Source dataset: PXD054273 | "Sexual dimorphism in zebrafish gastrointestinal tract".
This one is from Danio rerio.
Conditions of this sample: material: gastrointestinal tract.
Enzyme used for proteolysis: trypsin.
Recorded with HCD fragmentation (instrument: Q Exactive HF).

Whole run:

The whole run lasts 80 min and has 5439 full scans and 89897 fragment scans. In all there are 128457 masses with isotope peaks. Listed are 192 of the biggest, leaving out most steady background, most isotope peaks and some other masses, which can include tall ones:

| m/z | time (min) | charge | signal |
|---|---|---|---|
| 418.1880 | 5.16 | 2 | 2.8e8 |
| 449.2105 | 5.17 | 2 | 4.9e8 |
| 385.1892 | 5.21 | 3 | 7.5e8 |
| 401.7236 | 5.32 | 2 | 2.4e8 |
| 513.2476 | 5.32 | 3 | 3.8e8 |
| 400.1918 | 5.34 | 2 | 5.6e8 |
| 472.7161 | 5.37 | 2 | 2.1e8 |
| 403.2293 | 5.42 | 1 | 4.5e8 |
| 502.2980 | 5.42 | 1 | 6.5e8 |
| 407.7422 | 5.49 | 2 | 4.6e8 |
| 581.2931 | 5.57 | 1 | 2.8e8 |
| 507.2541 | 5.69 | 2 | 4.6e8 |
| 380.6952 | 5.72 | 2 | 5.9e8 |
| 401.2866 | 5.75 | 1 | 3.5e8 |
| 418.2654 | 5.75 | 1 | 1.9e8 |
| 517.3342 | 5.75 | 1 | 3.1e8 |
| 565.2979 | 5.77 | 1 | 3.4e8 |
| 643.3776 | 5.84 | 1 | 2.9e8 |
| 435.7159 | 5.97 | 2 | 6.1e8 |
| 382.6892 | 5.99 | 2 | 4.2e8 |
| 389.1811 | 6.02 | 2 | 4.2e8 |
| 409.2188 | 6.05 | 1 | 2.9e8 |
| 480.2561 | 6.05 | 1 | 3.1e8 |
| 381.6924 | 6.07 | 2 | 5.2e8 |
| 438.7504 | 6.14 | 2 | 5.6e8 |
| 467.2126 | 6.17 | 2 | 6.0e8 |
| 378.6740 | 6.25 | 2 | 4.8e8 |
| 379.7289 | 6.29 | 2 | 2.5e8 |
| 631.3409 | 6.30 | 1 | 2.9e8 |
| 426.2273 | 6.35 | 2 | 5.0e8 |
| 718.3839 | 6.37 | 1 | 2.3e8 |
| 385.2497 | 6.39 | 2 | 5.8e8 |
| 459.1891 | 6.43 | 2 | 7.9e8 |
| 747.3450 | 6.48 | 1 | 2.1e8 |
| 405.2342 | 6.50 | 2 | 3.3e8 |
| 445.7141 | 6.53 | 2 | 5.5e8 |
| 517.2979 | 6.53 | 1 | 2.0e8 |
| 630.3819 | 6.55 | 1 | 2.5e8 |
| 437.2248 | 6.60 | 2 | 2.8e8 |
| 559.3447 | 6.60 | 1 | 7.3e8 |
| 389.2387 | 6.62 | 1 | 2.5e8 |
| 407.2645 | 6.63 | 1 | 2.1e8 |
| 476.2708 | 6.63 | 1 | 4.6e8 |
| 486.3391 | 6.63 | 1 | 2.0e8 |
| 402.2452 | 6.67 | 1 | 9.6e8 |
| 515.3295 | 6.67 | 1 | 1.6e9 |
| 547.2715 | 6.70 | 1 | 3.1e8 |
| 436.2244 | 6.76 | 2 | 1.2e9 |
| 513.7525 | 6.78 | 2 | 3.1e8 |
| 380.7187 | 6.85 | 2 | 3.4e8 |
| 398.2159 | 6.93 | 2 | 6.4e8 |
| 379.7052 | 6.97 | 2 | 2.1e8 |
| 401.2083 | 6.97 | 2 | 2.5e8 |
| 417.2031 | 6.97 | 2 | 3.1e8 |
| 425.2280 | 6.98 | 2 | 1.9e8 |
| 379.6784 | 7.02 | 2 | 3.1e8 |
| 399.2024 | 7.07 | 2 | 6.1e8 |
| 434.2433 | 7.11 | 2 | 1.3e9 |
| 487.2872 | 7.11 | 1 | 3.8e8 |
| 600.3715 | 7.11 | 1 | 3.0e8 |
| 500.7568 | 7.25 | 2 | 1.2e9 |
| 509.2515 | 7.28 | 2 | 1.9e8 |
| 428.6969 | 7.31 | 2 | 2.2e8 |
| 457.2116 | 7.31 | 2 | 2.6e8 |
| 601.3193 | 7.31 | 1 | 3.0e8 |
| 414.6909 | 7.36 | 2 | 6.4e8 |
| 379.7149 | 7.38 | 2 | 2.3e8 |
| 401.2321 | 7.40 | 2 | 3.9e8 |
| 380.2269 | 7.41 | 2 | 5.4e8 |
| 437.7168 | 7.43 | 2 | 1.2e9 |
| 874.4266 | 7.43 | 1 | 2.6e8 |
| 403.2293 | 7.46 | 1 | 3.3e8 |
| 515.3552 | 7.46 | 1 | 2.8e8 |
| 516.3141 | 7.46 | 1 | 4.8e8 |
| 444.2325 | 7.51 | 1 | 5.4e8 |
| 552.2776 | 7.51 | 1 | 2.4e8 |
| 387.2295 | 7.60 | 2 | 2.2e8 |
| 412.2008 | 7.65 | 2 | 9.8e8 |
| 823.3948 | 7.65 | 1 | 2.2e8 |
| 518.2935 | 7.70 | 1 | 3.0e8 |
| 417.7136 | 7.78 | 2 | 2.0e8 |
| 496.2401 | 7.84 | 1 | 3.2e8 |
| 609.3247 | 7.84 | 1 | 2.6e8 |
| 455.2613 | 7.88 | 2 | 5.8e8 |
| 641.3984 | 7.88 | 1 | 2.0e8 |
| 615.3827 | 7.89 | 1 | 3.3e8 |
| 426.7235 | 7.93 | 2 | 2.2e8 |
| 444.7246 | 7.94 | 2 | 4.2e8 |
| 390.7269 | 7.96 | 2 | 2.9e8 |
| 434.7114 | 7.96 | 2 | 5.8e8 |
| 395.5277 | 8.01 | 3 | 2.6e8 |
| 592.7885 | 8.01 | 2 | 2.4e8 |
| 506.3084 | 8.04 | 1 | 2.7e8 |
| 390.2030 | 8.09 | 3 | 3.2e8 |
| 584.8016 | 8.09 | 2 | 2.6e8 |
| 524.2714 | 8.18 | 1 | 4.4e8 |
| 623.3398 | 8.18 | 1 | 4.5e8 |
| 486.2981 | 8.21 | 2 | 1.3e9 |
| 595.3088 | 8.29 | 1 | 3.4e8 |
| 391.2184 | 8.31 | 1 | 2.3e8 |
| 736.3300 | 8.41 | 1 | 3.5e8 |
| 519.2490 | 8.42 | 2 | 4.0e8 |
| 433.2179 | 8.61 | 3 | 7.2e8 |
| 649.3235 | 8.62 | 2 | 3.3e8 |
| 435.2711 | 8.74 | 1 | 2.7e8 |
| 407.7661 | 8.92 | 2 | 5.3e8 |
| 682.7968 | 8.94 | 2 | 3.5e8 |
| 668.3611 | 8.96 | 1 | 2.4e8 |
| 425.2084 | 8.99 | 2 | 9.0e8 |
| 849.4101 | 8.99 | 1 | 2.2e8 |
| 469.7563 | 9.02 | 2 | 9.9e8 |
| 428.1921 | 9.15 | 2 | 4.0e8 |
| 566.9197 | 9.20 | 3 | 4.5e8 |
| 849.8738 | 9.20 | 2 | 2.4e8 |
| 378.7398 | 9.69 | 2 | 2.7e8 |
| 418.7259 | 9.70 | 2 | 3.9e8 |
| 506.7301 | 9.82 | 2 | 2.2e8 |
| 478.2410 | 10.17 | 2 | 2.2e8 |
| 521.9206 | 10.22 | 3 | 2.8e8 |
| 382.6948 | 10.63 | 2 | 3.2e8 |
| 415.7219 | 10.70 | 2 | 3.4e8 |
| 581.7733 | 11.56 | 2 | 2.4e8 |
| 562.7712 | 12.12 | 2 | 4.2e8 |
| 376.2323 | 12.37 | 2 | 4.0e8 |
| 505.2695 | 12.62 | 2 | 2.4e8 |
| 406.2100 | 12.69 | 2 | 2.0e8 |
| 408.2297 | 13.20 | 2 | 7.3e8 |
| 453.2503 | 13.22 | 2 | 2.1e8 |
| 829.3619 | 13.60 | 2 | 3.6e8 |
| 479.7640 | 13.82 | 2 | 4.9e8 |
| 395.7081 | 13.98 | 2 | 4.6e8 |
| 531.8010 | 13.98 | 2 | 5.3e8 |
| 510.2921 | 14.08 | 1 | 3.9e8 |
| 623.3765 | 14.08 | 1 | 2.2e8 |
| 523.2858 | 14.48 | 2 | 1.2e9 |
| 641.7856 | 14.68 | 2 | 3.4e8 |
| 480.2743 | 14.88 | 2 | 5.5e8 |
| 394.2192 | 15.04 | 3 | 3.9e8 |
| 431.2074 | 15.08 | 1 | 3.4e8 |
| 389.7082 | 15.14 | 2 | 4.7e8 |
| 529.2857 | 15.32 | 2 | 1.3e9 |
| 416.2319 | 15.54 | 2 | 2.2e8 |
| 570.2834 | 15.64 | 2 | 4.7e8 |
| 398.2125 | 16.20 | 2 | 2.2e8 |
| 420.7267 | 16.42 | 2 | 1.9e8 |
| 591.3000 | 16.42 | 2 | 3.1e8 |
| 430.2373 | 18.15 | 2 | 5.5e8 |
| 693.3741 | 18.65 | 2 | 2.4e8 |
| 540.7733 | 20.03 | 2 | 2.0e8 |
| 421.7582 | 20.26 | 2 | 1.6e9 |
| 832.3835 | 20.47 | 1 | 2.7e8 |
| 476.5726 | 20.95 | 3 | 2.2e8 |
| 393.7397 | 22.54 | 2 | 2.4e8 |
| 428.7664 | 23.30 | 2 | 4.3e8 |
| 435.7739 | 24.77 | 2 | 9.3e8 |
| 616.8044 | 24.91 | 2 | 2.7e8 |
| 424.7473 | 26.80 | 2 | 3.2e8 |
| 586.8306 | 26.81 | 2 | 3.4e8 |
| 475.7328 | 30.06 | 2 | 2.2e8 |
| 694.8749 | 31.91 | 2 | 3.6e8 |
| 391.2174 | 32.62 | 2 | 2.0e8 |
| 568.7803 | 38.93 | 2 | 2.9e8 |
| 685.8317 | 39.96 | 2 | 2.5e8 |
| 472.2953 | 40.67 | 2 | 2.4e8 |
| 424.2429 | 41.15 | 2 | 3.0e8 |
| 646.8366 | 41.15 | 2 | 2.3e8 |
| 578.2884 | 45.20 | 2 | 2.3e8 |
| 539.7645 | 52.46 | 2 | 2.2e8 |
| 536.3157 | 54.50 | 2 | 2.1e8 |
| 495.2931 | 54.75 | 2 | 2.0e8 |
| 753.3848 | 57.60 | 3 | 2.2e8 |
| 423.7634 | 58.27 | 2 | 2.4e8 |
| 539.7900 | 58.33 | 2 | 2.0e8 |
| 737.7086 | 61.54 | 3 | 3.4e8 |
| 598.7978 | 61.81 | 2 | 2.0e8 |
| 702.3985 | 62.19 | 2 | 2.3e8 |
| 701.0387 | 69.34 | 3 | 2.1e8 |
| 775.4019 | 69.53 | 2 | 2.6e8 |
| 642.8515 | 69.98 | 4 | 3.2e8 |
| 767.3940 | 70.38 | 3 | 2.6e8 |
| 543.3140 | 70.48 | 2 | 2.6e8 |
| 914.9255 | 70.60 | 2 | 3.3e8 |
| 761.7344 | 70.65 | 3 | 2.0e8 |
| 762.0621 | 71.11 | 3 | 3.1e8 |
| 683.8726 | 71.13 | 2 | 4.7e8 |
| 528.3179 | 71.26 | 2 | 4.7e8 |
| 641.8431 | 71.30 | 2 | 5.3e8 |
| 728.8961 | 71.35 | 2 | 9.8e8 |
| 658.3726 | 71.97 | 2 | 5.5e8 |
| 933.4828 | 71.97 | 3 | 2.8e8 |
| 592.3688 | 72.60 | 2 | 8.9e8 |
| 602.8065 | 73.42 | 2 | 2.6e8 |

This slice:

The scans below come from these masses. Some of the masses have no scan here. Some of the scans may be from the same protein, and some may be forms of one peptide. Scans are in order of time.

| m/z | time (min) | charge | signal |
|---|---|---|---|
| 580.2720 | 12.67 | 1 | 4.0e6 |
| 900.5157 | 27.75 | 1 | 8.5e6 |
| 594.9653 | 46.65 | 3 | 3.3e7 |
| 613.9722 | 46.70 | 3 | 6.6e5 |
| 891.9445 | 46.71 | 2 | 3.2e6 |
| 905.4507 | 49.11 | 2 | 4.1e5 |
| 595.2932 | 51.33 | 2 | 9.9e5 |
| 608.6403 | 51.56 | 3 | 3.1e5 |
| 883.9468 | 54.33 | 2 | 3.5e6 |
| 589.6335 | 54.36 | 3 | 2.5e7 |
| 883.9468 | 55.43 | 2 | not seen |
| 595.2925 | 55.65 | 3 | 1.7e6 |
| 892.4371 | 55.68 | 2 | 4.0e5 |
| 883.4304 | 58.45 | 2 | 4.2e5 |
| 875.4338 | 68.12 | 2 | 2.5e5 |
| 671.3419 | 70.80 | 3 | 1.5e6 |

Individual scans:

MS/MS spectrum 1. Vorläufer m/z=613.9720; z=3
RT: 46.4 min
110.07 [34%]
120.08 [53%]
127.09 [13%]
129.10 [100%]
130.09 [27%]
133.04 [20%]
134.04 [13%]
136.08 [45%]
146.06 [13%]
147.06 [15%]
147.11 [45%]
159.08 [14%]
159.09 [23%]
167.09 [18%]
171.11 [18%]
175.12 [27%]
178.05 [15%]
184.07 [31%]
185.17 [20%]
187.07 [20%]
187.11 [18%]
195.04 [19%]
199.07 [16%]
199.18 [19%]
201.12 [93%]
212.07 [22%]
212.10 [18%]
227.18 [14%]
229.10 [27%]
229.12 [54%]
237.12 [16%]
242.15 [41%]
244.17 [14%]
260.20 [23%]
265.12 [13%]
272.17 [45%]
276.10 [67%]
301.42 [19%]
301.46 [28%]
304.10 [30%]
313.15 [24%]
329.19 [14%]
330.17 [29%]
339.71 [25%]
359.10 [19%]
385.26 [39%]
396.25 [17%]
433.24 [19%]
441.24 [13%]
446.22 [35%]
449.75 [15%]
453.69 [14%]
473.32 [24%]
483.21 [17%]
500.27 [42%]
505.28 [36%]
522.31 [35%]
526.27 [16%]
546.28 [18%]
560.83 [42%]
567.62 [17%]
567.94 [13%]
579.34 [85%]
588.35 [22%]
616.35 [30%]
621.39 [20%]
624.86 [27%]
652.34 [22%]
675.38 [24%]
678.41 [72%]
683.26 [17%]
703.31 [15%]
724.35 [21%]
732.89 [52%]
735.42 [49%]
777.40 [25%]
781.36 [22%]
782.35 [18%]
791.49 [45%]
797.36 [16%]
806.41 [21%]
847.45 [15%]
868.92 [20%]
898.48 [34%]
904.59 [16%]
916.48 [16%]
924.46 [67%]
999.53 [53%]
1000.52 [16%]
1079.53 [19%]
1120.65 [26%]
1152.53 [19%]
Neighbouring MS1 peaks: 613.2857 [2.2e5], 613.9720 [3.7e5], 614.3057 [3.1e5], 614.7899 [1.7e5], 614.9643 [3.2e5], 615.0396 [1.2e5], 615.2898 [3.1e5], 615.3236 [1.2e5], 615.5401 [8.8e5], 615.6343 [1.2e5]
Rank 1: NNM[Oxidation]DTQTDIIVH[Carbamidomethyl]LPR
Confidence: fair
Peak labels:
m/z 175.12: y1 +R
m/z 272.17: y2 +P
m/z 385.26: y3 +L
m/z 579.34: y4 +H[Carbamidomethyl]
m/z 678.41: y5 +V
m/z 339.71: y5++
m/z 791.49: y6 +I
m/z 396.25: y6++
m/z 1120.65: y9 +TDI
m/z 560.83: y9++
m/z 624.86: y10++ +Q
m/z 675.38: y11++ +T
m/z 732.89: y12++ +D
m/z 806.41: y13++ +M[Oxidation]
m/z 229.10: b2 +NN
m/z 616.35: y10-NH3++
m/z 212.07: b2-NH3
m/z 359.10: b3-NH3
m/z 330.17: int. TDI
m/z 110.07: imm H

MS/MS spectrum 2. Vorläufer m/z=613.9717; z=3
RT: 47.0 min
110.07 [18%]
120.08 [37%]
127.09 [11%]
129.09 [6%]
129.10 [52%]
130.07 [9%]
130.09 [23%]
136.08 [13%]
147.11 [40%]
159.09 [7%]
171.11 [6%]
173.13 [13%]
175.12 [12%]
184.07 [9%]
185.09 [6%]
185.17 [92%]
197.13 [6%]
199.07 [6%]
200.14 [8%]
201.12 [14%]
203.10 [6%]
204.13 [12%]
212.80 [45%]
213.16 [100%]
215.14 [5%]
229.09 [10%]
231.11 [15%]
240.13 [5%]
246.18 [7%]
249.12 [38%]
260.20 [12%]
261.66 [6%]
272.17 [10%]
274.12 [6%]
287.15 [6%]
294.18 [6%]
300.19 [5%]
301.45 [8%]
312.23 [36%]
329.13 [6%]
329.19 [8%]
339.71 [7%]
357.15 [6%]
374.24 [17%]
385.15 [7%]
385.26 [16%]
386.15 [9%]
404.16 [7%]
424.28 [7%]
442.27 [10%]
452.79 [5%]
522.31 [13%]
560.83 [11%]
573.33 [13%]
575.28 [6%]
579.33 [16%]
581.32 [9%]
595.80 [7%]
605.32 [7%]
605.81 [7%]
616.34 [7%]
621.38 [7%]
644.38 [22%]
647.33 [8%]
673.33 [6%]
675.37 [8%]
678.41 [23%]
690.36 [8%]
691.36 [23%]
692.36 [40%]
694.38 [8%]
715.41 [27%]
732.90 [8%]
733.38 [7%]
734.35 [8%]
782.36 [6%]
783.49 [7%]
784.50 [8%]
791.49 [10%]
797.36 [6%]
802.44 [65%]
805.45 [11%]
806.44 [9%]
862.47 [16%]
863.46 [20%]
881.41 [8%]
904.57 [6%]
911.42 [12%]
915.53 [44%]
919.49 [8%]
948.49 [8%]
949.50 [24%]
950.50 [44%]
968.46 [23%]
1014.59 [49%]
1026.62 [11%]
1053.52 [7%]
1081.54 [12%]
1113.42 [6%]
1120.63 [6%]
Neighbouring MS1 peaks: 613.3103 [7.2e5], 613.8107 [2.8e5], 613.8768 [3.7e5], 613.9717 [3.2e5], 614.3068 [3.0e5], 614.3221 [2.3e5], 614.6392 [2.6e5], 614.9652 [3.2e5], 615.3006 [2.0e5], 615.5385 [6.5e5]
Rank 1: NNM[Oxidation]DTQTDIIVH[Carbamidomethyl]LPR
Confidence: speculative
Peak labels:
m/z 175.12: y1 +R
m/z 272.17: y2 +P
m/z 385.26: y3 +L
m/z 579.33: y4 +H[Carbamidomethyl]
m/z 678.41: y5 +V
m/z 339.71: y5++
m/z 791.49: y6 +I
m/z 904.57: y7 +I
m/z 452.79: y7++
m/z 1120.63: y9 +TD
m/z 560.83: y9++
m/z 675.37: y11++ +TQ
m/z 732.90: y12++ +D
m/z 229.09: b2 +NN
m/z 616.34: y10-NH3++
m/z 110.07: imm H

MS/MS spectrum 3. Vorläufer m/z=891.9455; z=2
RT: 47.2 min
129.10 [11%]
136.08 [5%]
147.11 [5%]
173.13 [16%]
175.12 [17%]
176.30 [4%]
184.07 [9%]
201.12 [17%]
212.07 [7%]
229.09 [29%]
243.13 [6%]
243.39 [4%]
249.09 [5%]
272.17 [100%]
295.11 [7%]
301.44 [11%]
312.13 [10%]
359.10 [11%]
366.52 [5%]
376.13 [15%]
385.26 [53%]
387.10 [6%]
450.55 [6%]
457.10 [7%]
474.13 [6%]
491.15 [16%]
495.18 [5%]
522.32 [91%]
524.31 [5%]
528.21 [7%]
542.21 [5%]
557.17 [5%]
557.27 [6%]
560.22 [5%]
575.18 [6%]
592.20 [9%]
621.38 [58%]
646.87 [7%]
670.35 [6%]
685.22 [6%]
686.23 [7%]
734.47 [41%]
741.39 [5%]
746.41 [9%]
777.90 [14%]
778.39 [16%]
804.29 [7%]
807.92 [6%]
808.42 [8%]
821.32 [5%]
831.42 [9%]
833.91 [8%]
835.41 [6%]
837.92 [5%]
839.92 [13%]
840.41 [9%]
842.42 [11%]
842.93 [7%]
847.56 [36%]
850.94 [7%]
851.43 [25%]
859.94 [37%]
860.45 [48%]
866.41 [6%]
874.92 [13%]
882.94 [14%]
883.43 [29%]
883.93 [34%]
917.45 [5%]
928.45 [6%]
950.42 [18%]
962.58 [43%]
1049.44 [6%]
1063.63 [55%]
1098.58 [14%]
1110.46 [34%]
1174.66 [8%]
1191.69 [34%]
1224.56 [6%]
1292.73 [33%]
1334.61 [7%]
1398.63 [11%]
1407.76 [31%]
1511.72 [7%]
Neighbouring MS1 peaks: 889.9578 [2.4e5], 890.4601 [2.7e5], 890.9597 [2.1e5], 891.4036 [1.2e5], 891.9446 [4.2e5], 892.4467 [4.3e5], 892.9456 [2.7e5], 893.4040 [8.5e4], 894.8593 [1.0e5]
Rank 1: NNM[Oxidation]DTQTDIIVHLPR
Confidence: firm
Peak labels:
m/z 175.12: y1 +R
m/z 272.17: y2 +P
m/z 385.26: y3 +L
m/z 522.32: y4 +H
m/z 621.38: y5 +V
m/z 734.47: y6 +I
m/z 847.56: y7 +I
m/z 962.58: y8 +D
m/z 1063.63: y9 +T
m/z 1191.69: y10 +Q
m/z 1292.73: y11 +T
m/z 646.87: y11++
m/z 1407.76: y12 +D
m/z 777.90: y13++ +M[Oxidation]
m/z 229.09: b2 +NN
m/z 376.13: b3 +M[Oxidation]
m/z 491.15: b4 +D
m/z 592.20: b5 +T
m/z 821.32: b7 +QT
m/z 1398.63: b12
m/z 1511.72: b13 +L
m/z 1174.66: y10-NH3
m/z 212.07: b2-NH3
m/z 312.13: b3-CH4SO
m/z 359.10: b3-NH3
m/z 474.13: b4-NH3
m/z 575.18: b5-NH3
m/z 804.29: b7-NH3
m/z 859.94: precursor-CH4SO++
m/z 882.94: precursor-H2O++
m/z 883.43: precursor-NH3++
m/z 778.39: y13++ isotope
m/z 860.45: precursor-CH4SO++ isotope
m/z 883.93: precursor-NH3++ isotope

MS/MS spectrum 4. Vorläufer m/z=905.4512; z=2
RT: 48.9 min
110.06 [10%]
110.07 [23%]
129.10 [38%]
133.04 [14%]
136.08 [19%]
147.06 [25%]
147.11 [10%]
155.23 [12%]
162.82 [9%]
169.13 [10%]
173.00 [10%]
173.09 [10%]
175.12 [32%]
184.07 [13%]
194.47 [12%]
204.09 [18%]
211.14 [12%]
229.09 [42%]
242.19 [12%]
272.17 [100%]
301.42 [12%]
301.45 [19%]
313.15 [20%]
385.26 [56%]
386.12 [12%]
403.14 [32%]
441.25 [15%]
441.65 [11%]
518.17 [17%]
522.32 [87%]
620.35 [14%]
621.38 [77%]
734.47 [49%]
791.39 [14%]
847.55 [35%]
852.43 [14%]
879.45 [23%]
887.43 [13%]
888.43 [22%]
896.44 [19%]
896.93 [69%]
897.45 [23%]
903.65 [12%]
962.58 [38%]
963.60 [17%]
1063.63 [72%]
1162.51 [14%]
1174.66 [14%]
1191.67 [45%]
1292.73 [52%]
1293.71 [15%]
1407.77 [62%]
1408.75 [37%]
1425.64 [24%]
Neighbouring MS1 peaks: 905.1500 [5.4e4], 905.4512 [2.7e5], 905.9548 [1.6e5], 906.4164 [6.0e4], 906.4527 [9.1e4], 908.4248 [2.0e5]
Rank 1: no peptide assigned

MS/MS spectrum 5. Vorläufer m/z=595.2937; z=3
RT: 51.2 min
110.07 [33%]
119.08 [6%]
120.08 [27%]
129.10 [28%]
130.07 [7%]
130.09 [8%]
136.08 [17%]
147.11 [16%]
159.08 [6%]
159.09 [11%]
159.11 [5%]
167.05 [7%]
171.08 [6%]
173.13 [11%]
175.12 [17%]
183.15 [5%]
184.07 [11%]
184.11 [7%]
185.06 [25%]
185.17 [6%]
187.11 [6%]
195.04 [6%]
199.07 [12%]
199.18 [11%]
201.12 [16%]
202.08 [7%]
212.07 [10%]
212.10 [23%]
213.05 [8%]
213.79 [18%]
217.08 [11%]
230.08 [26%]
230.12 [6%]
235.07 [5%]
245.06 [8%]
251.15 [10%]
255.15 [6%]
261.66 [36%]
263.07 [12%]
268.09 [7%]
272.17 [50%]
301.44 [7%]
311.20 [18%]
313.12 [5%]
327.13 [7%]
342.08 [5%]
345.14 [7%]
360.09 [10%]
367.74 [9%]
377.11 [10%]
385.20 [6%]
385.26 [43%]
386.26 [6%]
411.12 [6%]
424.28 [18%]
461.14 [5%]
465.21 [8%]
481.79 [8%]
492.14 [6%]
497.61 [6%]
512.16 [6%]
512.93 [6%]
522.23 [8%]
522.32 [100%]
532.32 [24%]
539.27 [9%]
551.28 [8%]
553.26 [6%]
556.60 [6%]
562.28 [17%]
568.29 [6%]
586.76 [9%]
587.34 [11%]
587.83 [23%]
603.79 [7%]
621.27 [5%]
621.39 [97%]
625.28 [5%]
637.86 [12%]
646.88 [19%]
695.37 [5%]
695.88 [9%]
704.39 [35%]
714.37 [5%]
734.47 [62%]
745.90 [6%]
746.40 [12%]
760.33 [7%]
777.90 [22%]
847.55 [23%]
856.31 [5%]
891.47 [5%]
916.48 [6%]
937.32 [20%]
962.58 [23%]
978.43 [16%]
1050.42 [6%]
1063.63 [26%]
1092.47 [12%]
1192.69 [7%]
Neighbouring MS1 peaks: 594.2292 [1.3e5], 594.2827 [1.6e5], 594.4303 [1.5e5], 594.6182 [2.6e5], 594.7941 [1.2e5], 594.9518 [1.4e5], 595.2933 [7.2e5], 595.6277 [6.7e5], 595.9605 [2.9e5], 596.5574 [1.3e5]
Compared with scan 3, the neutral mass is about 0.98 Da heavier. Shared peaks include that scan's y4, y5, y6, y7, y8, y9, y11++ and y13++. Moved by the same mass: that scan's b2 to 230.08, b3 to 377.11, b4 to 492.14.
Rank 1: N[Deamidated]NM[Oxidation]DTQTDIIVHLPR
Confidence: fair
Lower-ranked matches: NN[Deamidated]M[Oxidation]DTQTDIIVHLPR - speculative
Peak labels (first sequence):
m/z 175.12: y1 +R
m/z 272.17: y2 +P
m/z 385.26: y3 +L
m/z 522.32: y4 +H
m/z 261.66: y4++
m/z 621.39: y5 +V
m/z 311.20: y5++
m/z 734.47: y6 +I
m/z 367.74: y6++
m/z 847.55: y7 +I
m/z 424.28: y7++
m/z 962.58: y8 +D
m/z 481.79: y8++
m/z 1063.63: y9 +T
m/z 532.32: y9++
m/z 646.88: y11++ +TQ
m/z 704.39: y12++ +D
m/z 777.90: y13++ +M[Oxidation]
m/z 230.08: b2 +N[Deamidated]N
m/z 377.11: b3 +M[Oxidation]
m/z 492.14: b4 +D
m/z 937.32: b8
m/z 1050.42: b9 +I
m/z 255.15: y2-NH3
m/z 587.34: y10-H2O++
m/z 587.83: y10-NH3++
m/z 637.86: y11-H2O++
m/z 695.88: y12-NH3++
m/z 745.90: y13-CH4SO++
m/z 212.07: b2-H2O
m/z 213.05: b2-NH3
m/z 313.12: b3-CH4SO
m/z 360.09: b3-NH3
m/z 202.08: a2
m/z 199.07: int. DT-H2O
m/z 212.10: int. TQ-H2O
m/z 217.08: int. DT
m/z 230.12: int. TQ
m/z 235.07: int. M[Oxidation]D-CO
m/z 251.15: int. HL
m/z 263.07: int. M[Oxidation]D
m/z 327.13: int. DTQ-H2O
m/z 345.14: int. DTQ
m/z 110.07: imm H

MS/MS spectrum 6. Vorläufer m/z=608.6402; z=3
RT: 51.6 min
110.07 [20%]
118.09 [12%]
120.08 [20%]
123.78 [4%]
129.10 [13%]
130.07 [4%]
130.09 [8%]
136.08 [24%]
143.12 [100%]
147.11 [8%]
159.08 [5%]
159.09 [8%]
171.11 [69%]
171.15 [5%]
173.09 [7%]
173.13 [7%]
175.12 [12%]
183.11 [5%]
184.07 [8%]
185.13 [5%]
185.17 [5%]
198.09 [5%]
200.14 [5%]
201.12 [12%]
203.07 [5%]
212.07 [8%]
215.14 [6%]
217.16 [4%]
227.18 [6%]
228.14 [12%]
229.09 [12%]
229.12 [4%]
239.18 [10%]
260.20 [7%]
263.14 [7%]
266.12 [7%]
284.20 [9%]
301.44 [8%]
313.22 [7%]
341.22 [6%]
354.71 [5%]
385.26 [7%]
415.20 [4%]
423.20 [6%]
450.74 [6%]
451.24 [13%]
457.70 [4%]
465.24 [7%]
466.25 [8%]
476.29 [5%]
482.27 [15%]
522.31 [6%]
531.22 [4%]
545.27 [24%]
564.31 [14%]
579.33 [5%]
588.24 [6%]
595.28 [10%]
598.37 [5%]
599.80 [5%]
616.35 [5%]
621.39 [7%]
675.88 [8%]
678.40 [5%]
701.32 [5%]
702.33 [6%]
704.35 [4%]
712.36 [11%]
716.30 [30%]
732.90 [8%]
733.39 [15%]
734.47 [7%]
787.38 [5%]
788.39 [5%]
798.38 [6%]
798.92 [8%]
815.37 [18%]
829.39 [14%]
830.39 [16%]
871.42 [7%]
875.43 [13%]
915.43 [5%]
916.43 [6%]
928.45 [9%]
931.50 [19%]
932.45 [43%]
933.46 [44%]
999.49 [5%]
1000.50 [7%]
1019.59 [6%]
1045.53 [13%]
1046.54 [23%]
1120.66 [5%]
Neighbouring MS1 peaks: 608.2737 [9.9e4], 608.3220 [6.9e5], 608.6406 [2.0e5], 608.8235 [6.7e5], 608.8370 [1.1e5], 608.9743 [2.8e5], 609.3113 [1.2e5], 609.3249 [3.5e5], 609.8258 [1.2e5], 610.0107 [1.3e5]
Rank 1: NNMDTQTD[Carbamidomethyl]IIVHLPR
Confidence: speculative
Peak labels:
m/z 175.12: y1 +R
m/z 385.26: y3 +LP
m/z 522.31: y4 +H
m/z 621.39: y5 +V
m/z 734.47: y6 +I
m/z 1019.59: y8 +D[Carbamidomethyl]I
m/z 1120.66: y9 +T
m/z 732.90: y12++ +DTQ
m/z 229.09: b2 +NN
m/z 616.35: y10-NH3++
m/z 212.07: b2-NH3
m/z 110.07: imm H

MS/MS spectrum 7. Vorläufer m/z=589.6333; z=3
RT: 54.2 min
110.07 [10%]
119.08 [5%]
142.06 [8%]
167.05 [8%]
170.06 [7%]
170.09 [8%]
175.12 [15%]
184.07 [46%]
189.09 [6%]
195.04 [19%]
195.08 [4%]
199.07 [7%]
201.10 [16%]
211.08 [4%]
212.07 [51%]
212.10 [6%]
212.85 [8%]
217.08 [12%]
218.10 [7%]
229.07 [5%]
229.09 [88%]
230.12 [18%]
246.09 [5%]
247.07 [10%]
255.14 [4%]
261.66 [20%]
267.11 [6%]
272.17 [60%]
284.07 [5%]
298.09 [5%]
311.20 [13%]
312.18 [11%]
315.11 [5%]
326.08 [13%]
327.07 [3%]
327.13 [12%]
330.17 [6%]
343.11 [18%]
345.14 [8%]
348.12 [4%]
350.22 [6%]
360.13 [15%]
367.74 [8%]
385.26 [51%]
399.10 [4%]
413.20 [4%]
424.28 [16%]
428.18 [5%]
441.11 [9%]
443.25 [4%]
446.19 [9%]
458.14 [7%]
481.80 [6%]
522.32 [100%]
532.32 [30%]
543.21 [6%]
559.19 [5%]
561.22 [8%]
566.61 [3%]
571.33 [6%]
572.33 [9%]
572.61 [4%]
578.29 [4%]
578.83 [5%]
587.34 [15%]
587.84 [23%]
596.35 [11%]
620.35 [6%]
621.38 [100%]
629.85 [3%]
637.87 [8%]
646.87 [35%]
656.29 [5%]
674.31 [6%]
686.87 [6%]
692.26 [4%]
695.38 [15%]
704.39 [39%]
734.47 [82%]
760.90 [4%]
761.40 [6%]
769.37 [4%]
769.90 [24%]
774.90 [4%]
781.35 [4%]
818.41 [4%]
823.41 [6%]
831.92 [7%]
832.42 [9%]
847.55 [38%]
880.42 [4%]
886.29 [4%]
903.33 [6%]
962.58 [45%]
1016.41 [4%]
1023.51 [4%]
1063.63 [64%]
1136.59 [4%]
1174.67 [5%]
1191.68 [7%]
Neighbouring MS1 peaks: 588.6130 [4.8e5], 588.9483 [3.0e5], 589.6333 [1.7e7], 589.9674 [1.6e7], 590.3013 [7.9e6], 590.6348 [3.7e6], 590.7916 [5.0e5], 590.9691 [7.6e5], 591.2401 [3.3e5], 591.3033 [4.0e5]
Relative to scan 3, the neutral mass is about 16.00 Da lighter. Shared peaks include scan 3's y4, y5, y6, y7, y8, y9, y10 and y11++. Moved by the same mass, divided by the ion's charge: scan 3's b3 to 360.13, y13++ to 769.90.
Rank 1: NNMDTQTDIIVHLPR
Confidence: firm
Peak labels:
m/z 175.12: y1 +R
m/z 272.17: y2 +P
m/z 385.26: y3 +L
m/z 522.32: y4 +H
m/z 261.66: y4++
m/z 621.38: y5 +V
m/z 311.20: y5++
m/z 734.47: y6 +I
m/z 367.74: y6++
m/z 847.55: y7 +I
m/z 424.28: y7++
m/z 962.58: y8 +D
m/z 481.80: y8++
m/z 1063.63: y9 +T
m/z 532.32: y9++
m/z 1191.68: y10 +Q
m/z 596.35: y10++
m/z 646.87: y11++ +T
m/z 704.39: y12++ +D
m/z 769.90: y13++ +M
m/z 229.09: b2 +NN
m/z 360.13: b3 +M
m/z 255.14: y2-NH3
m/z 1174.67: y10-NH3
m/z 587.34: y10-H2O++
m/z 587.84: y10-NH3++
m/z 637.87: y11-H2O++
m/z 695.38: y12-H2O++
m/z 760.90: y13-H2O++
m/z 818.41: y14-NH3++
m/z 211.08: b2-H2O
m/z 212.07: b2-NH3
m/z 343.11: b3-NH3
m/z 458.14: b4-NH3
m/z 559.19: b5-NH3
m/z 903.33: b8-NH3
m/z 1016.41: b9-NH3
m/z 201.10: a2
m/z 189.09: int. DT-CO
m/z 199.07: int. DT-H2O
m/z 217.08: int. DT
m/z 218.10: int. NM-CO
m/z 230.12: int. TQ
m/z 246.09: int. NM
m/z 247.07: int. MD
m/z 327.13: int. DTQ-H2O
m/z 330.17: int. TDI
m/z 345.14: int. DTQ
m/z 348.12: int. MDT
m/z 350.22: int. IVH
m/z 443.25: int. TDII
m/z 446.19: int. DTQT
m/z 110.07: imm H
m/z 761.40: y13-H2O++ isotope

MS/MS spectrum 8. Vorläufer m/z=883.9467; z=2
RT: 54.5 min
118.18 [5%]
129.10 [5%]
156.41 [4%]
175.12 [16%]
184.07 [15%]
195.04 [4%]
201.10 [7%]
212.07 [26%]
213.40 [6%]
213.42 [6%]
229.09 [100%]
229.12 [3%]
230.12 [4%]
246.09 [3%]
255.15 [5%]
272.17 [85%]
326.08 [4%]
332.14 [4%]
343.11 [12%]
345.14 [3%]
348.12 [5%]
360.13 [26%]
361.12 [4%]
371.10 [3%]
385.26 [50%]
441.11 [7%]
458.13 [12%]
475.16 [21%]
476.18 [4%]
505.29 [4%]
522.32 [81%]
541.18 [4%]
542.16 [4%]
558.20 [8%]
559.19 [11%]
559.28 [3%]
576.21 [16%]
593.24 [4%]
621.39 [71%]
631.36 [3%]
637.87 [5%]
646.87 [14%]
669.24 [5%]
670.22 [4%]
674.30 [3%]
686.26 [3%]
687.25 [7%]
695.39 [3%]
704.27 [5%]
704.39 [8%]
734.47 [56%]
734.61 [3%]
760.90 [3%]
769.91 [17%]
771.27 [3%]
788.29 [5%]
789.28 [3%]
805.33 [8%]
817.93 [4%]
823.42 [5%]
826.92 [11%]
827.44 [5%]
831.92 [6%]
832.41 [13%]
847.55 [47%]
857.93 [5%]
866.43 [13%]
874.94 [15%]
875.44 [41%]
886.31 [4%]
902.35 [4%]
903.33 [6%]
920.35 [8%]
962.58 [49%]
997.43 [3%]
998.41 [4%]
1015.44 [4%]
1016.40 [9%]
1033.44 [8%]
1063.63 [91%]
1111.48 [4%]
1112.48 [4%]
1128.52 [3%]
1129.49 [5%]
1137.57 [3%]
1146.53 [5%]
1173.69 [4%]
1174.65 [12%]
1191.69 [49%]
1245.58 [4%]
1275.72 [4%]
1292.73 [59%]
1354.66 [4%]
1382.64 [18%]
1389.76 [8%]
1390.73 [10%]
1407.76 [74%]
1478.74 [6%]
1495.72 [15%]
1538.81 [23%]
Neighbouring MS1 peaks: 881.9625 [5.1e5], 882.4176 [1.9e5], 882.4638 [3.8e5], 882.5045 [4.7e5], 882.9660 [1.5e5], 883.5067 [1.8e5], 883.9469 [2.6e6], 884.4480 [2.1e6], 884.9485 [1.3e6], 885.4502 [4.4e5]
The same neutral mass as scan 7, in a different charge state and at about the same time. The peaks in common include that scan's y6, y7, y8, y9, y10, y11++, y12++ and y13++.
Rank 1: NNMDTQTDIIVHLPR
Confidence: firm
Peak labels:
m/z 175.12: y1 +R
m/z 272.17: y2 +P
m/z 385.26: y3 +L
m/z 522.32: y4 +H
m/z 621.39: y5 +V
m/z 734.47: y6 +I
m/z 847.55: y7 +I
m/z 962.58: y8 +D
m/z 1063.63: y9 +T
m/z 1191.69: y10 +Q
m/z 1292.73: y11 +T
m/z 646.87: y11++
m/z 1407.76: y12 +D
m/z 704.39: y12++
m/z 1538.81: y13 +M
m/z 769.91: y13++
m/z 826.92: y14++ +N
m/z 229.09: b2 +NN
m/z 360.13: b3 +M
m/z 475.16: b4 +D
m/z 576.21: b5 +T
m/z 704.27: b6 +Q
m/z 805.33: b7 +T
m/z 920.35: b8 +D
m/z 1033.44: b9 +I
m/z 1146.53: b10 +I
m/z 1245.58: b11 +V
m/z 1382.64: b12 +H
m/z 1495.72: b13 +L
m/z 255.15: y2-NH3
m/z 505.29: y4-NH3
m/z 1173.69: y10-H2O
m/z 1174.65: y10-NH3
m/z 1275.72: y11-NH3
m/z 637.87: y11-H2O++
m/z 1389.76: y12-H2O
m/z 1390.73: y12-NH3
m/z 760.90: y13-H2O++
m/z 817.93: y14-H2O++
m/z 212.07: b2-NH3
m/z 343.11: b3-NH3
m/z 458.13: b4-NH3
m/z 558.20: b5-H2O
m/z 559.19: b5-NH3
m/z 686.26: b6-H2O
m/z 687.25: b6-NH3
m/z 788.29: b7-NH3
m/z 1016.40: b9-NH3
m/z 1129.49: b10-NH3
m/z 201.10: a2
m/z 332.14: a3
m/z 874.94: precursor-H2O++
m/z 875.44: precursor-NH3++
m/z 229.12: int. DI
m/z 246.09: int. NM
m/z 345.14: int. DTQ
m/z 348.12: int. MDT
m/z 361.12: int. NMD

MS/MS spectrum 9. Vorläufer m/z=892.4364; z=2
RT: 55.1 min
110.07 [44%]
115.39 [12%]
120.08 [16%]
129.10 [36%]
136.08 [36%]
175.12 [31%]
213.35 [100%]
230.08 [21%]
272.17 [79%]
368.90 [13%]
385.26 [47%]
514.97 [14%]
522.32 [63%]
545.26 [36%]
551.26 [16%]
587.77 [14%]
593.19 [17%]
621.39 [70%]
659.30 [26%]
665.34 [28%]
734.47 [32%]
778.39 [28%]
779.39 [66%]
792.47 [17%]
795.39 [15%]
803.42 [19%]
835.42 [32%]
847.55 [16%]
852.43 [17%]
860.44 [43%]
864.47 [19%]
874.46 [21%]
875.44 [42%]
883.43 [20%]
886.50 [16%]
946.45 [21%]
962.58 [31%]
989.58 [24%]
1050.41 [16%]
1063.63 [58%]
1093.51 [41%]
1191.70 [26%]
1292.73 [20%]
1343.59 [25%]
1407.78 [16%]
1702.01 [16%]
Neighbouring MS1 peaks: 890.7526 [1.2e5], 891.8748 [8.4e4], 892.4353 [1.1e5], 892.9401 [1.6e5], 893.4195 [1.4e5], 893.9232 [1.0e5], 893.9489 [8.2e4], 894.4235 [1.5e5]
Compared with scan 3, this peptide measures about 0.98 Da heavier. The peaks in common include that scan's y5, y6, y7, y8, y9, y10, y11 and y12. Shifted by that mass: that scan's b2 to 230.08, b5 to 593.19.
Rank 1: NN[Deamidated]M[Oxidation]DTQTDIIVHLPR
Confidence: fair
Lower-ranked matches: N[Deamidated]NM[Oxidation]DTQTDIIVHLPR - speculative
Peak labels (first sequence):
m/z 175.12: y1 +R
m/z 272.17: y2 +P
m/z 385.26: y3 +L
m/z 522.32: y4 +H
m/z 621.39: y5 +V
m/z 734.47: y6 +I
m/z 847.55: y7 +I
m/z 962.58: y8 +D
m/z 1063.63: y9 +T
m/z 1191.70: y10 +Q
m/z 1292.73: y11 +T
m/z 1407.78: y12 +D
m/z 835.42: y14++ +N[Deamidated]M[Oxidation]
m/z 230.08: b2 +NN[Deamidated]
m/z 593.19: b5 +M[Oxidation]DT
m/z 1050.41: b9
m/z 803.42: y14-CH4SO++
m/z 860.44: precursor-CH4SO++
m/z 883.43: precursor-H2O++
m/z 110.07: imm H

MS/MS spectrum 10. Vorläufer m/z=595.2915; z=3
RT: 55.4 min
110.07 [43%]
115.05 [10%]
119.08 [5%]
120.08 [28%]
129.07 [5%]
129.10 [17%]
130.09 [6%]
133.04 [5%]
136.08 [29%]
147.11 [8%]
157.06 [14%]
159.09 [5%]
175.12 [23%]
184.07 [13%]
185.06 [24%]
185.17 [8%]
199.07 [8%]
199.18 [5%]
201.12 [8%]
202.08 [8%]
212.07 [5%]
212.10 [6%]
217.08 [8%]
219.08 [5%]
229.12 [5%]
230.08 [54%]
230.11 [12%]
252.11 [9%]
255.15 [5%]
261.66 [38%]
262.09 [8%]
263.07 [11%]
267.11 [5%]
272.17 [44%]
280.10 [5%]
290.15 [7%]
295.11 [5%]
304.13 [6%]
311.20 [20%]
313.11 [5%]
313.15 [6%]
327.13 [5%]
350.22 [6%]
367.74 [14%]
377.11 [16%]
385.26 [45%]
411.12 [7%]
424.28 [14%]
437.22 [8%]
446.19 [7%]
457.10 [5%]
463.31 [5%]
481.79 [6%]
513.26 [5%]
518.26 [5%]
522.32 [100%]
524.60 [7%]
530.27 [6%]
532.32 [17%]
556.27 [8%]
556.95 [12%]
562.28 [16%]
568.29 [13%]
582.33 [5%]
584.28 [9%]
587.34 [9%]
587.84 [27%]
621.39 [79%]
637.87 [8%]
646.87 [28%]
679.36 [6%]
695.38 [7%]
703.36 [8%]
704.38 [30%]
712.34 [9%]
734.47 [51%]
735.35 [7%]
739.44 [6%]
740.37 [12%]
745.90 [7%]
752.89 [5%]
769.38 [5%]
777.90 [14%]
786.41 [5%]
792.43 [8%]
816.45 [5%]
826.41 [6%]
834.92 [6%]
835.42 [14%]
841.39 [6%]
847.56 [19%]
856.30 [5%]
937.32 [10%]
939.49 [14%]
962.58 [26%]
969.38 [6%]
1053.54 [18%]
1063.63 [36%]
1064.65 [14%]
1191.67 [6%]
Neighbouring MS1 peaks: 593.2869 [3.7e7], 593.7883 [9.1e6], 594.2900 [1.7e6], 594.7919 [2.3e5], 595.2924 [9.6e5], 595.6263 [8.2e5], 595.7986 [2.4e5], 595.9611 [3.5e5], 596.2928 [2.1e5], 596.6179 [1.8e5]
Compared with scan 3, this peptide measures about 0.98 Da heavier. The peaks in common include that scan's y4, y5, y6, y7, y8, y9, y11++ and y13++. Moved by the same mass: that scan's b2 to 230.08, b3 to 377.11.
Rank 1: NN[Deamidated]M[Oxidation]DTQTDIIVHLPR
Confidence: fair
Lower-ranked matches: N[Deamidated]NM[Oxidation]DTQTDIIVHLPR - speculative
Peak labels (first sequence):
m/z 175.12: y1 +R
m/z 272.17: y2 +P
m/z 385.26: y3 +L
m/z 522.32: y4 +H
m/z 261.66: y4++
m/z 621.39: y5 +V
m/z 311.20: y5++
m/z 734.47: y6 +I
m/z 367.74: y6++
m/z 847.56: y7 +I
m/z 424.28: y7++
m/z 962.58: y8 +D
m/z 481.79: y8++
m/z 1063.63: y9 +T
m/z 532.32: y9++
m/z 646.87: y11++ +TQ
m/z 704.38: y12++ +D
m/z 777.90: y13++ +M[Oxidation]
m/z 835.42: y14++ +N[Deamidated]
m/z 230.08: b2 +NN[Deamidated]
m/z 377.11: b3 +M[Oxidation]
m/z 937.32: b8
m/z 255.15: y2-NH3
m/z 587.34: y10-H2O++
m/z 587.84: y10-NH3++
m/z 637.87: y11-H2O++
m/z 695.38: y12-H2O++
m/z 745.90: y13-CH4SO++
m/z 769.38: y13-NH3++
m/z 826.41: y14-H2O++
m/z 212.07: b2-H2O
m/z 313.11: b3-CH4SO
m/z 202.08: a2
m/z 199.07: int. DT-H2O
m/z 201.12: int. DI-CO
m/z 212.10: int. TQ-H2O
m/z 217.08: int. DT
m/z 229.12: int. DI
m/z 230.11: int. TQ
m/z 263.07: int. N[Deamidated]M[Oxidation]
m/z 350.22: int. IVH
m/z 446.19: int. DTQT
m/z 463.31: int. IIVH
m/z 110.07: imm H

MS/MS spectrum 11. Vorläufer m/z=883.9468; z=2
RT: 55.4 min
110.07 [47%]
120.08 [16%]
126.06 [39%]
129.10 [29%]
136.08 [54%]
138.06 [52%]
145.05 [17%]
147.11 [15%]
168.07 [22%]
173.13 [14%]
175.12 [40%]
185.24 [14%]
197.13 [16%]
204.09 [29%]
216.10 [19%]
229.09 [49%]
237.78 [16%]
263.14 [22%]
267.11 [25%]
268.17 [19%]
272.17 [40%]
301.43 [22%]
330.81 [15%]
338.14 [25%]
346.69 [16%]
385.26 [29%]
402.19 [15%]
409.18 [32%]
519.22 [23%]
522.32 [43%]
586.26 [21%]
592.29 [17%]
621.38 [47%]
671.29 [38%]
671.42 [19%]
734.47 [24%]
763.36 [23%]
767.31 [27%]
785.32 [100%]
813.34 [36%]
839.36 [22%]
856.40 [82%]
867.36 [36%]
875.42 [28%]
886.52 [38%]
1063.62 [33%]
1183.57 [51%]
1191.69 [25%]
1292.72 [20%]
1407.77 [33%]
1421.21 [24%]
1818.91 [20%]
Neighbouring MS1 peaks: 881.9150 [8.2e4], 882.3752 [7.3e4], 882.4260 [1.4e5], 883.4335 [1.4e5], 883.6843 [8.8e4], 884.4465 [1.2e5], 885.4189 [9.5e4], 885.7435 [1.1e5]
The same precursor as scan 8. The peaks in common include scan 8's y3, y4, y5, y6, y9, y10, y11 and y12.
Rank 1: NNMDTQTDIIVHLPR
Confidence: firm
Peak labels:
m/z 175.12: y1 +R
m/z 272.17: y2 +P
m/z 385.26: y3 +L
m/z 522.32: y4 +H
m/z 621.38: y5 +V
m/z 734.47: y6 +I
m/z 1063.62: y9 +TDI
m/z 1191.69: y10 +Q
m/z 1292.72: y11 +T
m/z 1407.77: y12 +D
m/z 229.09: b2 +NN
m/z 110.07: imm H

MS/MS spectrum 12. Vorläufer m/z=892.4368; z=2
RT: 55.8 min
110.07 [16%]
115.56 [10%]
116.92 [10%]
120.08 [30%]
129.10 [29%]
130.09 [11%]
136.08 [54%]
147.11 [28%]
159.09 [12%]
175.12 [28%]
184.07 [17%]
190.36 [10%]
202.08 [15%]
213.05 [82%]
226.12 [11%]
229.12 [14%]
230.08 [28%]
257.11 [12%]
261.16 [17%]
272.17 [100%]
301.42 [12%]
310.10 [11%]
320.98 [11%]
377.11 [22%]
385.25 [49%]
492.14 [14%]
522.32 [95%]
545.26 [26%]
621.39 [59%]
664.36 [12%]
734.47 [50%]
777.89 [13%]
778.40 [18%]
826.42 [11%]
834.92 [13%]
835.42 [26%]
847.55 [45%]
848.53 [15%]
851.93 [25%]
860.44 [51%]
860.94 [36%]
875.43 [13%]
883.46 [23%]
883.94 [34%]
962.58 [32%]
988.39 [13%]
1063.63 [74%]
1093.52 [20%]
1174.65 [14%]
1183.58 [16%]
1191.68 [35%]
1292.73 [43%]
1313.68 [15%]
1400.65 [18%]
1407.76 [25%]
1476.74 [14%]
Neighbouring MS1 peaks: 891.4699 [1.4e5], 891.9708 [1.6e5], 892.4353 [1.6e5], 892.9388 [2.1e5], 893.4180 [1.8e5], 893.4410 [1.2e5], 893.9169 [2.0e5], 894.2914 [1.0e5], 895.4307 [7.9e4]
Relative to scan 3, the neutral mass is about 0.98 Da heavier. Recurring here: scan 3's y5, y6, y7, y8, y9, y10, y11 and y12. Moved by the same mass: scan 3's b2 to 230.08, b3 to 377.11, b4 to 492.14.
Rank 1: N[Deamidated]NM[Oxidation]DTQTDIIVHLPR
Confidence: fair
Lower-ranked matches: NN[Deamidated]M[Oxidation]DTQTDIIVHLPR - speculative
Peak labels (first sequence):
m/z 175.12: y1 +R
m/z 272.17: y2 +P
m/z 385.25: y3 +L
m/z 522.32: y4 +H
m/z 621.39: y5 +V
m/z 734.47: y6 +I
m/z 847.55: y7 +I
m/z 962.58: y8 +D
m/z 1063.63: y9 +T
m/z 1191.68: y10 +Q
m/z 1292.73: y11 +T
m/z 1407.76: y12 +D
m/z 834.92: y14++ +NM[Oxidation]
m/z 230.08: b2 +N[Deamidated]N
m/z 377.11: b3 +M[Oxidation]
m/z 492.14: b4 +D
m/z 1174.65: y10-NH3
m/z 826.42: y14-NH3++
m/z 202.08: a2
m/z 229.12: int. DI
m/z 110.07: imm H
m/z 835.42: y14++ isotope

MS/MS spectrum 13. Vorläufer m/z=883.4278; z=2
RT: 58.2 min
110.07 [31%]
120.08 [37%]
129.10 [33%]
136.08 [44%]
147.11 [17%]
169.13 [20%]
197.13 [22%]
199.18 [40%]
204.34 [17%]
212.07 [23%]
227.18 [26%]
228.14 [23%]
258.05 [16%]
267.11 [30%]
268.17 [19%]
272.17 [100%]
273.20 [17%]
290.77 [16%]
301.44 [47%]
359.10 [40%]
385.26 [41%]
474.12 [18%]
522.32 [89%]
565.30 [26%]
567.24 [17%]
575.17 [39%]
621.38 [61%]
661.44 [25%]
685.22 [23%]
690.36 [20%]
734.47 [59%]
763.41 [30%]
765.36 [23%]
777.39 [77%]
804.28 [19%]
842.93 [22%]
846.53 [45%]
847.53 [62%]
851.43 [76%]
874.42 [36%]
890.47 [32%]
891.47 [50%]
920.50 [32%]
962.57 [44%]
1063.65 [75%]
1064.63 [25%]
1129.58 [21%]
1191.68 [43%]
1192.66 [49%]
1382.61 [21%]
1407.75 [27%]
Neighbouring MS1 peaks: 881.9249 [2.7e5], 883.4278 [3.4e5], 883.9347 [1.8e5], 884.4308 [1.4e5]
Rank 1: N[Ammonia-loss]NM[Oxidation]DTQTDIIVHLPR
Confidence: speculative
Lower-ranked matches: NN[Ammonia-loss]M[Oxidation]DTQTDIIVHLPR - speculative
Peak labels (first sequence):
m/z 272.17: y2 +PR
m/z 385.26: y3 +L
m/z 522.32: y4 +H
m/z 621.38: y5 +V
m/z 734.47: y6 +I
m/z 962.57: y8 +DI
m/z 1063.65: y9 +T
m/z 1191.68: y10 +Q
m/z 1407.75: y12 +DT
m/z 212.07: b2 +N[Ammonia-loss]N
m/z 359.10: b3 +M[Oxidation]
m/z 474.12: b4 +D
m/z 575.17: b5 +T
m/z 804.28: b7 +QT
m/z 685.22: b6-H2O
m/z 851.43: precursor-CH4SO++
m/z 874.42: precursor-H2O++
m/z 199.18: int. II-CO
m/z 227.18: int. II
m/z 110.07: imm H

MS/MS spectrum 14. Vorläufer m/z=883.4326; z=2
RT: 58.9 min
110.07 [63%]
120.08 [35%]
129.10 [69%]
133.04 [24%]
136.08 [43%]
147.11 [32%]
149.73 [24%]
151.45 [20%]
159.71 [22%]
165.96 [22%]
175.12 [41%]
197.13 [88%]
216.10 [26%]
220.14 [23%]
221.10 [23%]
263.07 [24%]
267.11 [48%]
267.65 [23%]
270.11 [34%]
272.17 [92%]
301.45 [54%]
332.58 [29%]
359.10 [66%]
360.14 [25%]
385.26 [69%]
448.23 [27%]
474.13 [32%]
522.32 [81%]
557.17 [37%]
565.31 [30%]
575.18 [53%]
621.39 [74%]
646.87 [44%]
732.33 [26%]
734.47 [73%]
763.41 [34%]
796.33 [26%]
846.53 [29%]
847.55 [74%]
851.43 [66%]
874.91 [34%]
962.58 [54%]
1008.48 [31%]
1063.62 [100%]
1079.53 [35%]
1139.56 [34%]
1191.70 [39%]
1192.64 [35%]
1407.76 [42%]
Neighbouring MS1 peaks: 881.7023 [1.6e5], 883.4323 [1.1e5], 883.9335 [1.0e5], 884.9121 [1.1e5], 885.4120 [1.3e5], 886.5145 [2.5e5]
Rank 1: N[Ammonia-loss]NM[Oxidation]DTQTDIIVHLPR
Confidence: speculative
Lower-ranked matches: NN[Ammonia-loss]M[Oxidation]DTQTDIIVHLPR - speculative
Peak labels (first sequence):
m/z 175.12: y1 +R
m/z 272.17: y2 +P
m/z 385.26: y3 +L
m/z 522.32: y4 +H
m/z 621.39: y5 +V
m/z 734.47: y6 +I
m/z 847.55: y7 +I
m/z 962.58: y8 +D
m/z 1063.62: y9 +T
m/z 1191.70: y10 +Q
m/z 646.87: y11++ +T
m/z 1407.76: y12 +D
m/z 359.10: b3 +N[Ammonia-loss]NM[Oxidation]
m/z 474.13: b4 +D
m/z 575.18: b5 +T
m/z 557.17: b5-H2O
m/z 851.43: precursor-CH4SO++
m/z 874.91: precursor-NH3++
m/z 110.07: imm H

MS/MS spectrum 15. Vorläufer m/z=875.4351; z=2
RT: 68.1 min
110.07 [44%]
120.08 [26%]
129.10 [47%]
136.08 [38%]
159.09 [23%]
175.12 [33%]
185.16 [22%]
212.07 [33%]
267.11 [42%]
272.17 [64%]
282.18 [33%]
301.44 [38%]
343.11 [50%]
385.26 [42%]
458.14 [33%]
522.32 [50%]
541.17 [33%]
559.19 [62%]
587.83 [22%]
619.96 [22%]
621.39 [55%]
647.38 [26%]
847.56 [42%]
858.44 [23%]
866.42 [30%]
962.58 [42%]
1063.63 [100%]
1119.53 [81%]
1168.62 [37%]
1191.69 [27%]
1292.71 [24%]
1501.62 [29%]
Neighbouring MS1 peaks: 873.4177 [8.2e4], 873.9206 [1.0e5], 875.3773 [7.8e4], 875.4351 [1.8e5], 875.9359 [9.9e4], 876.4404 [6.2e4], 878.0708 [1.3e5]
Rank 1: N[Ammonia-loss]NMDTQTDIIVHLPR
Confidence: speculative
Lower-ranked matches: NN[Ammonia-loss]MDTQTDIIVHLPR - speculative
Peak labels (first sequence):
m/z 175.12: y1 +R
m/z 272.17: y2 +P
m/z 385.26: y3 +L
m/z 522.32: y4 +H
m/z 621.39: y5 +V
m/z 847.56: y7 +II
m/z 962.58: y8 +D
m/z 1063.63: y9 +T
m/z 1191.69: y10 +Q
m/z 212.07: b2 +N[Ammonia-loss]N
m/z 343.11: b3 +M
m/z 458.14: b4 +D
m/z 559.19: b5 +T
m/z 587.83: y10-NH3++
m/z 541.17: b5-H2O
m/z 110.07: imm H

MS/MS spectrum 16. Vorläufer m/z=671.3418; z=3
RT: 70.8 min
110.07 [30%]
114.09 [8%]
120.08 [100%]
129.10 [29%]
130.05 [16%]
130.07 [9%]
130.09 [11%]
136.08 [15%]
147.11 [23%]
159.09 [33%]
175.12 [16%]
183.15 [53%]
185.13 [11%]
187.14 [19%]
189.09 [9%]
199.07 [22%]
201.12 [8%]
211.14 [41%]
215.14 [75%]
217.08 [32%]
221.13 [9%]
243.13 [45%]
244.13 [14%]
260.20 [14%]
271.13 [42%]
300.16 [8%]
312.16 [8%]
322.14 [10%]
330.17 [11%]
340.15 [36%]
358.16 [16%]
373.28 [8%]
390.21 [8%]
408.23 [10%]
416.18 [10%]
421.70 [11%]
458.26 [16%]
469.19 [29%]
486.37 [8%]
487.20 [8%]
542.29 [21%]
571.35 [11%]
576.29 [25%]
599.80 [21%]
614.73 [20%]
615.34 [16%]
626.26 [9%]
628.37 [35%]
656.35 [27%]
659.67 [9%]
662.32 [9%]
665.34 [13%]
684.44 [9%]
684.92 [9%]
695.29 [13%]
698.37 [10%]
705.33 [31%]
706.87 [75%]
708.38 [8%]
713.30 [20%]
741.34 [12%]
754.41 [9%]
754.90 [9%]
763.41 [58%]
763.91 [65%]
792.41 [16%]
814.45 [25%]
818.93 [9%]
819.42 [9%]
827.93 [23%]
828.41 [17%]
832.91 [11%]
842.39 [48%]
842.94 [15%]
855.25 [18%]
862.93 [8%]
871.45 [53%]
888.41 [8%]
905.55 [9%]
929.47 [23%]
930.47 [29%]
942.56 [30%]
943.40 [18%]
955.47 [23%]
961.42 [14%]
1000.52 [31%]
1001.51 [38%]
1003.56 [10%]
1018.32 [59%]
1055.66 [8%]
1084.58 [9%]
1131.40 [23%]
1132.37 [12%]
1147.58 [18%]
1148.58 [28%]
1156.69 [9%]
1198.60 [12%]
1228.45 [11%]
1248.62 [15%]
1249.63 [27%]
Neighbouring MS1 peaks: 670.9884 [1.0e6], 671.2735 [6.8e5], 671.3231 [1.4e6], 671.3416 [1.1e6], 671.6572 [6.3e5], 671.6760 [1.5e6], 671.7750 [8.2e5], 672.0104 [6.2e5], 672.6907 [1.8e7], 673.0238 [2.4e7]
Rank 1: [Formyl]-LESELTIDKLHEWTNR
Confidence: good
Peak labels:
m/z 175.12: y1 +R
m/z 390.21: y3 +TN
m/z 576.29: y4 +W
m/z 705.33: y5 +E
m/z 842.39: y6 +H
m/z 421.70: y6++
m/z 955.47: y7 +L
m/z 542.29: y8++ +K
m/z 1198.60: y9 +D
m/z 599.80: y9++
m/z 656.35: y10++ +I
m/z 706.87: y11++ +T
m/z 763.41: y12++ +L
m/z 827.93: y13++ +E
m/z 871.45: y14++ +S
m/z 271.13: b2 +[Formyl]-LE
m/z 358.16: b3 +S
m/z 754.41: y12-H2O++
m/z 754.90: y12-NH3++
m/z 818.93: y13-H2O++
m/z 819.42: y13-NH3++
m/z 862.93: y14-NH3++
m/z 340.15: b3-H2O
m/z 469.19: b4-H2O
m/z 114.09: a1
m/z 243.13: a2
m/z 330.17: a3
m/z 665.34: precursor-H2O+++
m/z 458.26: int. TIDK
m/z 110.07: imm H
m/z 159.09: imm W
m/z 763.91: y12++ isotope

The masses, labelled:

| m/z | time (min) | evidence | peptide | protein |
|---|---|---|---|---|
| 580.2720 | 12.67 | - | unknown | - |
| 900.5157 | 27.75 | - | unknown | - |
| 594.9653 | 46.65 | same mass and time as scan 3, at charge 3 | NNM[Oxidation]DTQTDIIVHLPR | serpinb1 |
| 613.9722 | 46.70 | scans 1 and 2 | NNM[Oxidation]DTQTDIIVH[Carbamidomethyl]LPR (uncertain) | serpinb1, if the peptide is right |
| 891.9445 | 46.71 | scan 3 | NNM[Oxidation]DTQTDIIVHLPR | serpinb1 |
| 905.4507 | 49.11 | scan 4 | unknown | - |
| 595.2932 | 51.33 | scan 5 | N[Deamidated]NM[Oxidation]DTQTDIIVHLPR (site uncertain) | serpinb1 |
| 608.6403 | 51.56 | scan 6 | NNMDTQTD[Carbamidomethyl]IIVHLPR (only a guess) | serpinb1, if the peptide is right |
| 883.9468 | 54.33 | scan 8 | NNMDTQTDIIVHLPR | serpinb1 |
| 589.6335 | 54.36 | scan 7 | NNMDTQTDIIVHLPR | serpinb1 |
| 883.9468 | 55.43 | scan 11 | NNMDTQTDIIVHLPR | serpinb1 |
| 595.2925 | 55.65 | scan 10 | NN[Deamidated]M[Oxidation]DTQTDIIVHLPR (site uncertain) | serpinb1 |
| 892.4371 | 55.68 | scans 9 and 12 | NN[Deamidated]M[Oxidation]DTQTDIIVHLPR (site uncertain) | serpinb1 |
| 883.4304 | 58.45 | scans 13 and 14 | N[Ammonia-loss]NM[Oxidation]DTQTDIIVHLPR (only a guess) | serpinb1, if the peptide is right |
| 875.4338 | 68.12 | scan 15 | N[Ammonia-loss]NMDTQTDIIVHLPR (only a guess) | serpinb1, if the peptide is right |
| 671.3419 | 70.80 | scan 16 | [Formyl]-LESELTIDKLHEWTNR | serpinb1 |

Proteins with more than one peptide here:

- Scans 3, 5, 7, 8, 9, 10, 11, 12 and 16: 2 peptides of Leukocyte elastase inhibitor isoform X1 (serpinb1, A0AC58I2K6). These scans cover residues 246-276 of its 380 residues. Scans 1, 2, 6, 13, 14 and 15 may belong here too.